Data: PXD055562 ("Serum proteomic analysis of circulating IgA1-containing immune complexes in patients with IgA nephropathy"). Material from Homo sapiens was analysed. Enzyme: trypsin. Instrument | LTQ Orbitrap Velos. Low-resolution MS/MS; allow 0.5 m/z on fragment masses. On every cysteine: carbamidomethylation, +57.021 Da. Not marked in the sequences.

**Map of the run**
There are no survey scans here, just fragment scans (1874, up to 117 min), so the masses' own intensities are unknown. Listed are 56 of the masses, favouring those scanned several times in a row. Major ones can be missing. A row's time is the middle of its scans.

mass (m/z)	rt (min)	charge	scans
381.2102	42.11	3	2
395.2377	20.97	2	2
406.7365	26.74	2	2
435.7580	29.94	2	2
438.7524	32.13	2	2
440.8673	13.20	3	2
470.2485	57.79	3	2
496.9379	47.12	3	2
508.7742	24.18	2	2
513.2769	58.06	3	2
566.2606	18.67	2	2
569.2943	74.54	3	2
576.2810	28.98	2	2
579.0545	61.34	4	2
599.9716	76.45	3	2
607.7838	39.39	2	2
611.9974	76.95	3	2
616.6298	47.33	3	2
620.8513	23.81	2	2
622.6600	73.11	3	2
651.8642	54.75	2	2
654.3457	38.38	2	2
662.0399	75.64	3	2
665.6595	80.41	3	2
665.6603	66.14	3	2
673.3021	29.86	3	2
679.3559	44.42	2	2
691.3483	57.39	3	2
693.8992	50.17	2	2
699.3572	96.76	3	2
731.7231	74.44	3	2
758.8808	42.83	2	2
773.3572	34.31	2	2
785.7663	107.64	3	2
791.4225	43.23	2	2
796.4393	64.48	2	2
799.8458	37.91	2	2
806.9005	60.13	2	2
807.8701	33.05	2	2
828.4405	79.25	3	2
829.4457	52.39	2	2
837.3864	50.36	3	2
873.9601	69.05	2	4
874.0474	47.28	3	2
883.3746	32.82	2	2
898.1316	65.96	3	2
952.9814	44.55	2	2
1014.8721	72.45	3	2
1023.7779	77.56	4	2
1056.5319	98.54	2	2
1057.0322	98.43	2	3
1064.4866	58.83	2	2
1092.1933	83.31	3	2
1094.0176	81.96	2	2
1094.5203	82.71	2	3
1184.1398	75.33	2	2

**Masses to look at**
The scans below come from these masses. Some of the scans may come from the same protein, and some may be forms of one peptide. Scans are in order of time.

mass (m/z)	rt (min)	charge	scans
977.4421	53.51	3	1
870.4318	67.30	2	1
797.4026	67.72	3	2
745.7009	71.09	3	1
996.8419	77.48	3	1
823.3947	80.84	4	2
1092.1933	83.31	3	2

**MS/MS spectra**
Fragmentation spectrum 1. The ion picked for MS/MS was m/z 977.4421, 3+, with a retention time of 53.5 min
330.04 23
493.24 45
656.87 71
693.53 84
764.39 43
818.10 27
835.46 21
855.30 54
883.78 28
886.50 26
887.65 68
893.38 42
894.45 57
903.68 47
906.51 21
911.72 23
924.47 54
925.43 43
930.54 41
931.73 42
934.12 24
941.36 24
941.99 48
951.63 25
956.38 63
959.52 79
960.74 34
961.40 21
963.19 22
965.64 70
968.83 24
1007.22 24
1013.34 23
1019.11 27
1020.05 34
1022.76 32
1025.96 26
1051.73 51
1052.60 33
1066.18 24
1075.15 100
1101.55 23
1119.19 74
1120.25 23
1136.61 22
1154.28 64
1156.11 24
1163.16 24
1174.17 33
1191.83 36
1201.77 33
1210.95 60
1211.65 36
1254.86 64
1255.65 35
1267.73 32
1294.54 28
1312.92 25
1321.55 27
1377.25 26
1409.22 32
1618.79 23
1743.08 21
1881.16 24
Peak annotations:
y4 493.24
y6 +SL 693.53
y7 +A 764.39
y8 +E 893.38
y12++ 656.87
y15++ +EVQ[+0.9840] 835.46
y18++ +M[+15.9949]LD 1022.76
y25++ 1321.55
b10 886.50
b16 1618.79
b19++ +CTG 968.83
b23++ 1163.16
b25++ +LA 1254.86
b26++ +D 1312.92
y12-H2O 1294.54
b18-H2O++ 931.73
b21-H2O++ 1075.15
b23-H2O++ 1154.28
Proposed peptides:
#1 AAFGQGSGPIM[+15.9949]LDEVQ[+0.9840]CTGTEASLADCK - 45%
#2 AAFGQGSGPIM[+15.9949]LDEVQCTGTEASLADCK selected as M+1 - 35%
#3 AAFGQ[+0.9840]GSGPIM[+15.9949]LDEVQCTGTEASLADCK - 5%

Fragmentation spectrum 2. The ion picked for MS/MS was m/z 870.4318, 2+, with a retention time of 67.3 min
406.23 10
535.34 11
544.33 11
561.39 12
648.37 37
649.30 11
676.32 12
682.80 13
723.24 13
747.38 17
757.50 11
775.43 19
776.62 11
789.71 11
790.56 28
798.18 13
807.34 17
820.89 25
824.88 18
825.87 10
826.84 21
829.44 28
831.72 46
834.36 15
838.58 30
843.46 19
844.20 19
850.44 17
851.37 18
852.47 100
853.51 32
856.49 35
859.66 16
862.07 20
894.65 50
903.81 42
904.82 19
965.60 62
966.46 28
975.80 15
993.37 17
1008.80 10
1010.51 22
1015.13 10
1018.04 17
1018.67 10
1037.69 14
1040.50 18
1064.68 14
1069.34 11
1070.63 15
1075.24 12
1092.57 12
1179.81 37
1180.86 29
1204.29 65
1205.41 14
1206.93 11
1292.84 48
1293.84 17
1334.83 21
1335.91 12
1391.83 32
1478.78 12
Peak annotations:
y4 406.23
y5 +E 535.34
y6 +L 648.37
y8 +FV 894.65
y9 +A 965.60
y10 +V 1064.68
y11 +D 1179.81
y12 +L 1292.84
y13 +V 1391.83
b5 561.39
b6 +D 676.32
b7 +V 775.43
b10 +AFV 1092.57
b12 +LE 1334.83
b14 +GS 1478.78
b5-NH3 544.33
b7-H2O 757.50
b8-NH3 829.44
y7 or a7 747.38
y6 M+1 649.30
b7 M+1 776.62
y9 M+1 966.46
y11 M+1 1180.86
y12 M+1 1293.84
b12 M+1 1335.91
Proposed peptides:
#1 NSM[+15.9949]VLDVAFVLEGSDK - 99%

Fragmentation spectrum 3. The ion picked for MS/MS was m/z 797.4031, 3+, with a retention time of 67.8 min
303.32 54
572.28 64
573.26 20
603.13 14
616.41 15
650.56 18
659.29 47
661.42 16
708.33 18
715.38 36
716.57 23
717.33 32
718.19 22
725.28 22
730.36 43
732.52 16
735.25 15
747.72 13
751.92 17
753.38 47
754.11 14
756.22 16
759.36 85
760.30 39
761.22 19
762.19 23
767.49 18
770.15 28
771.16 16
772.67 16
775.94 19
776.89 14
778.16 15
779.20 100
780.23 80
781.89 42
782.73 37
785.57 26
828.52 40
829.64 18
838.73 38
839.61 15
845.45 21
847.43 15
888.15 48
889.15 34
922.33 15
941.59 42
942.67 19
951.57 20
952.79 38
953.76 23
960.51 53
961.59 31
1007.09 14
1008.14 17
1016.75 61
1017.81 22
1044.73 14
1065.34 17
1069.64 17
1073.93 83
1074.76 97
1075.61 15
Peak annotations:
y2 +KR 303.32
y5 +PGD 572.28
y6 +S 659.29
y7 +A 730.36
y8 +D 845.45
y9 +D 960.51
y12++ +TFL 661.42
y13++ +Q 725.28
y14++ +L 781.89
y15++ +L 838.73
y16++ +V 888.15
y17++ +E 952.79
y18++ +Q 1016.75
y20+++ +KD 759.36
b5 616.41
b6 +V 715.38
b7 +L 828.52
b8 +L 941.59
b9 +Q 1069.64
b19++ 1044.73
b11-H2O++ 650.56
y5 M+1 573.26
b7 M+1 829.64
b8 M+1 942.67
y9 M+1 961.59
Proposed peptides:
#1 DKDQEVLLQTFLDDASPGDKR - 99%

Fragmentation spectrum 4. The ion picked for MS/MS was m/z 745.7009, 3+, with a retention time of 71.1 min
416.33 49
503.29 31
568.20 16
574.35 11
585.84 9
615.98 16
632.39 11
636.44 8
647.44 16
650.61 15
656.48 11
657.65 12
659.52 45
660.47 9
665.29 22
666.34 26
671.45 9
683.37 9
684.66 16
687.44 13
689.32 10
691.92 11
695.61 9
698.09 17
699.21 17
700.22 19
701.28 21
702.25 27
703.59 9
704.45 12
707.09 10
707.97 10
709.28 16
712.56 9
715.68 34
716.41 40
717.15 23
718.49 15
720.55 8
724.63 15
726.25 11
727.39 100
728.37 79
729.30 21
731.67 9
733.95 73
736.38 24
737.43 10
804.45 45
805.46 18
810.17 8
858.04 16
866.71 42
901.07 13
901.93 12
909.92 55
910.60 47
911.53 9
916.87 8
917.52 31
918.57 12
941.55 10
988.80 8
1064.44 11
Peak annotations:
y4 416.33
y5 +S 503.29
y6 +A 574.35
y7 +D 689.32
y8 +D 804.45
y9 +L 917.52
y12++ +QTF 647.44
y15++ +VLL 810.17
b8 941.55
b10++ +QT 585.84
b11++ +F 659.52
b15++ 866.71
b16++ +S 909.92
a6 687.44
y8 M+1 805.46
y9 M+1 918.57
Proposed peptides:
#1 DKDQEVLLQTFLDDASPGDK selected as M+1 - 85%

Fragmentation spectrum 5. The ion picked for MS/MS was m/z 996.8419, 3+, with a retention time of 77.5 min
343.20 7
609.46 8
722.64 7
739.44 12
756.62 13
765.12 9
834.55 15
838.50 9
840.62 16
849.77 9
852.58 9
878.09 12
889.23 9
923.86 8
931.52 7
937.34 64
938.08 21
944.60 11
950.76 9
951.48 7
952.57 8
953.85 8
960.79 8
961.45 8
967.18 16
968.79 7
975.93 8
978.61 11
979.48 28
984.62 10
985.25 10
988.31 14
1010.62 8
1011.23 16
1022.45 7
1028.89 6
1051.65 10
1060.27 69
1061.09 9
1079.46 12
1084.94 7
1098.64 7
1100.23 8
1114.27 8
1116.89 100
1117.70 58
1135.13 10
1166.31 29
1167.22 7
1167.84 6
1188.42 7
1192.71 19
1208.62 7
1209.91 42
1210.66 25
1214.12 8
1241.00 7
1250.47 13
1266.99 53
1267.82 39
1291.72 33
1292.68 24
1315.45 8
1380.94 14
Peak annotations:
y13++ 765.12
y14++ +F 838.50
y16++ +PT 937.34
y17++ +M[+15.9949] 1011.23
y18++ +V 1060.27
y19++ +L 1116.89
y21++ +SV 1209.91
y22++ +N 1266.99
b3 +LND 343.20
b19++ 1079.46
y18-H2O++ 1051.65
b9-NH3 951.48
b10-NH3 1098.64
Proposed peptides:
#1 LNDLNSVLVM[+15.9949]PTFHVPFTDLQ[+0.9840]VPSCK - 55%
#2 LNDLNSVLVM[+15.9949]PTFHVPFTDLQVPSCK selected as M+1 - 5%

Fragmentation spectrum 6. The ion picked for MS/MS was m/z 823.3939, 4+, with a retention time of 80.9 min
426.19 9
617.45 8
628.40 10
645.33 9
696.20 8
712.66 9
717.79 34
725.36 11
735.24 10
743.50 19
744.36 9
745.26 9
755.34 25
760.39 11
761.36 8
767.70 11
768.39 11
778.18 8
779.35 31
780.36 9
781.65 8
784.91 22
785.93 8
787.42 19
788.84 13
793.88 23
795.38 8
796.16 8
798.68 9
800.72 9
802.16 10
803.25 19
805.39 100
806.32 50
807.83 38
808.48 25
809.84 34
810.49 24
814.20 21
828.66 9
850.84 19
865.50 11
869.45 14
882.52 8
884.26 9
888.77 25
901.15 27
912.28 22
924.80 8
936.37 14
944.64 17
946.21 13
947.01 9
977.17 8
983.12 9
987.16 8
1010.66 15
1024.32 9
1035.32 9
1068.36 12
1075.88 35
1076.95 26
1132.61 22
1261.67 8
Peak annotations:
y18++ 1075.88
y18+++ 717.79
y19++ +I 1132.61
y20+++ +A 779.35
b6 628.40
b9 +GLA 869.45
b24++ 1261.67
b4-H2O 426.19
Proposed peptides:
#1 LNTDIAGLASAIDM[+15.9949]STNYN[+0.9840]SDSLHFSNVFR - 50%
#2 LNTDIAGLASAIDM[+15.9949]STNYNSDSLHFSN[+0.9840]VFR - 25%
#3 LNTDIAGLASAIDM[+15.9949]STN[+0.9840]YNSDSLHFSNVFR - 5%

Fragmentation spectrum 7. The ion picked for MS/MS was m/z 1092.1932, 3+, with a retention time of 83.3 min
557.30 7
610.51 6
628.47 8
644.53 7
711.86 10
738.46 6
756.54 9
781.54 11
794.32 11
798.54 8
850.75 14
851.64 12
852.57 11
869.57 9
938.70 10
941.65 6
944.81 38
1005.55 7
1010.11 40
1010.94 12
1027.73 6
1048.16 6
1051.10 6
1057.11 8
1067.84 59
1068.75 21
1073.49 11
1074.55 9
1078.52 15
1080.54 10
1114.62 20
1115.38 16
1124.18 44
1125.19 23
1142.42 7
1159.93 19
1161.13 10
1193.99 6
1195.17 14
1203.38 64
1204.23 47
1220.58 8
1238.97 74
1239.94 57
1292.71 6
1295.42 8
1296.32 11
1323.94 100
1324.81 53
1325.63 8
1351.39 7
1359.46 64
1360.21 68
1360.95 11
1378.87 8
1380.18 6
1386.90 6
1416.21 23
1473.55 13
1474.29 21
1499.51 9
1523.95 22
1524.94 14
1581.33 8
Peak annotations:
y12++ 711.86
y17++ 1010.11
y18++ +D 1067.84
y19++ +I 1124.18
y20++ +A 1159.93
y21++ +S 1203.38
y22++ +A 1238.97
y24++ +GL 1323.94
y25++ +A 1359.46
y26++ +I 1416.21
y29++ +NTD 1581.33
b5 557.30
b6 +A 628.47
b8 +GL 798.54
b9 +A 869.57
b14 1386.90
b8-NH3 781.54
y16++ or y26+++ 944.81
y27++ or b15 1473.55
Proposed peptides:
#1 LNTDIAGLASAIDMSTN[+0.9840]YNSDSLHFSNVFR - 35%
#2 LNTDIAGLASAIDMSTNYNSDSLHFSN[+0.9840]VFR - 25%
#3 LNTDIAGLASAIDMSTNYN[+0.9840]SDSLHFSNVFR - 20%

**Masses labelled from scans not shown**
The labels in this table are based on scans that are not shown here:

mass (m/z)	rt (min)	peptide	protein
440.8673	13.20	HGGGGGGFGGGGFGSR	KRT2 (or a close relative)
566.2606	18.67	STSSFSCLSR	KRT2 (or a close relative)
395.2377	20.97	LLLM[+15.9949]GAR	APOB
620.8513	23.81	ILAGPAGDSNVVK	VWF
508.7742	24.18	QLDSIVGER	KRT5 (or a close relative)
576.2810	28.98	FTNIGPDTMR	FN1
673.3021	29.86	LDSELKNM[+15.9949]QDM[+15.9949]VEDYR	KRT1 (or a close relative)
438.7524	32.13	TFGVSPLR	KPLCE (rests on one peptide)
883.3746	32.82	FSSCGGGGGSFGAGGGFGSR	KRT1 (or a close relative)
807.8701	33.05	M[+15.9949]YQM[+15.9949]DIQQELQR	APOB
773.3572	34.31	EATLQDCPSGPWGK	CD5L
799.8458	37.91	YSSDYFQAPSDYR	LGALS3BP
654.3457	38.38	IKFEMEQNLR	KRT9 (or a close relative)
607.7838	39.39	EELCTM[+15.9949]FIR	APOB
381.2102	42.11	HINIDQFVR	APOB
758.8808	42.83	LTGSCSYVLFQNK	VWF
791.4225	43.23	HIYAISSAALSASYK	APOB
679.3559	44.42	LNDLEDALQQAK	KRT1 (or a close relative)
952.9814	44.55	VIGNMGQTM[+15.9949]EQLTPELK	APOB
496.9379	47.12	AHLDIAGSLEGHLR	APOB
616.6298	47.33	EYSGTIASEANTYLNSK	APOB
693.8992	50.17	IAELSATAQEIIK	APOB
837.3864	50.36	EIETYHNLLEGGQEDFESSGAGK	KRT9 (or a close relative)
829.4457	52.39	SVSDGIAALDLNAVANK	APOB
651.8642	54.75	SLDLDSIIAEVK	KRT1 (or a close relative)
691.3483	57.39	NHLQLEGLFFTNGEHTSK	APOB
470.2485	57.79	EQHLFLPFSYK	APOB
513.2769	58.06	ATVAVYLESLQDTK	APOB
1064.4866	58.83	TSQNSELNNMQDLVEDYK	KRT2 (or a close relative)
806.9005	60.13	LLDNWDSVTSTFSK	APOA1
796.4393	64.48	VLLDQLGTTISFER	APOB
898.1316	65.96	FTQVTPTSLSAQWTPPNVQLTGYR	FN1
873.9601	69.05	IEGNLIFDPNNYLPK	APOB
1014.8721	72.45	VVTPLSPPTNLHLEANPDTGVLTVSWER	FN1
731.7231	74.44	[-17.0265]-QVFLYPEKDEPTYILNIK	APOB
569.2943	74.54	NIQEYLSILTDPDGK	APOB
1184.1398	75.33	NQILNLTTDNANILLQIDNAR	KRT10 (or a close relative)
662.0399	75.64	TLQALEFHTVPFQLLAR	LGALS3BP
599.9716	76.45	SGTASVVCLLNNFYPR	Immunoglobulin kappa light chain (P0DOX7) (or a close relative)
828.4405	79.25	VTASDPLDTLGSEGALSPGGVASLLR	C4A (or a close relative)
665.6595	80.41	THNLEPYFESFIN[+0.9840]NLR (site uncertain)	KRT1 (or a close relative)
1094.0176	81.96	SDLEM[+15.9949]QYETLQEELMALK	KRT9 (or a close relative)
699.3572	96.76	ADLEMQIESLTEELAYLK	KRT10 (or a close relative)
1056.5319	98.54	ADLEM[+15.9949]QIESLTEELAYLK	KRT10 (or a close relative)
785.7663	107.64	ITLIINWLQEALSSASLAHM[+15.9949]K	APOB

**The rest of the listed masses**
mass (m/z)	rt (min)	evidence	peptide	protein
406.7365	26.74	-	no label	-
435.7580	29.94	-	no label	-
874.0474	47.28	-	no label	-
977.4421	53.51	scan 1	AAFGQGSGPIM[+15.9949]LDEVQ[+0.9840]CTGTEASLADCK (modification uncertain)	LGALS3BP
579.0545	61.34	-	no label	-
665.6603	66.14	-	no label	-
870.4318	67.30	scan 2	NSM[+15.9949]VLDVAFVLEGSDK	VWF
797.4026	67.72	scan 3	DKDQEVLLQTFLDDASPGDKR	APOB
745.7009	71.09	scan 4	DKDQEVLLQTFLDDASPGDK selected as M+1	APOB
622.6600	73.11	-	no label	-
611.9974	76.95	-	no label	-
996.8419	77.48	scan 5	LNDLNSVLVM[+15.9949]PTFHVPFTDLQ[+0.9840]VPSCK (uncertain)	APOB, if the peptide is right
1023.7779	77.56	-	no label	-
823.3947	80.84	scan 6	LNTDIAGLASAIDM[+15.9949]STNYN[+0.9840]SDSLHFSNVFR (uncertain)	APOB, if the peptide is right
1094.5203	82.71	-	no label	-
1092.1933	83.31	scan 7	LNTDIAGLASAIDMSTN[+0.9840]YNSDSLHFSNVFR (only a guess)	APOB, if the peptide is right
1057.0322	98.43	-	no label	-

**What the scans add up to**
- Scans 3 and 4: 2 peptides of Apolipoprotein B-100 (APOB, P04114). These scans cover residues 538-558 of its 4563 residues. Scans 5, 6 and 7 may belong here too.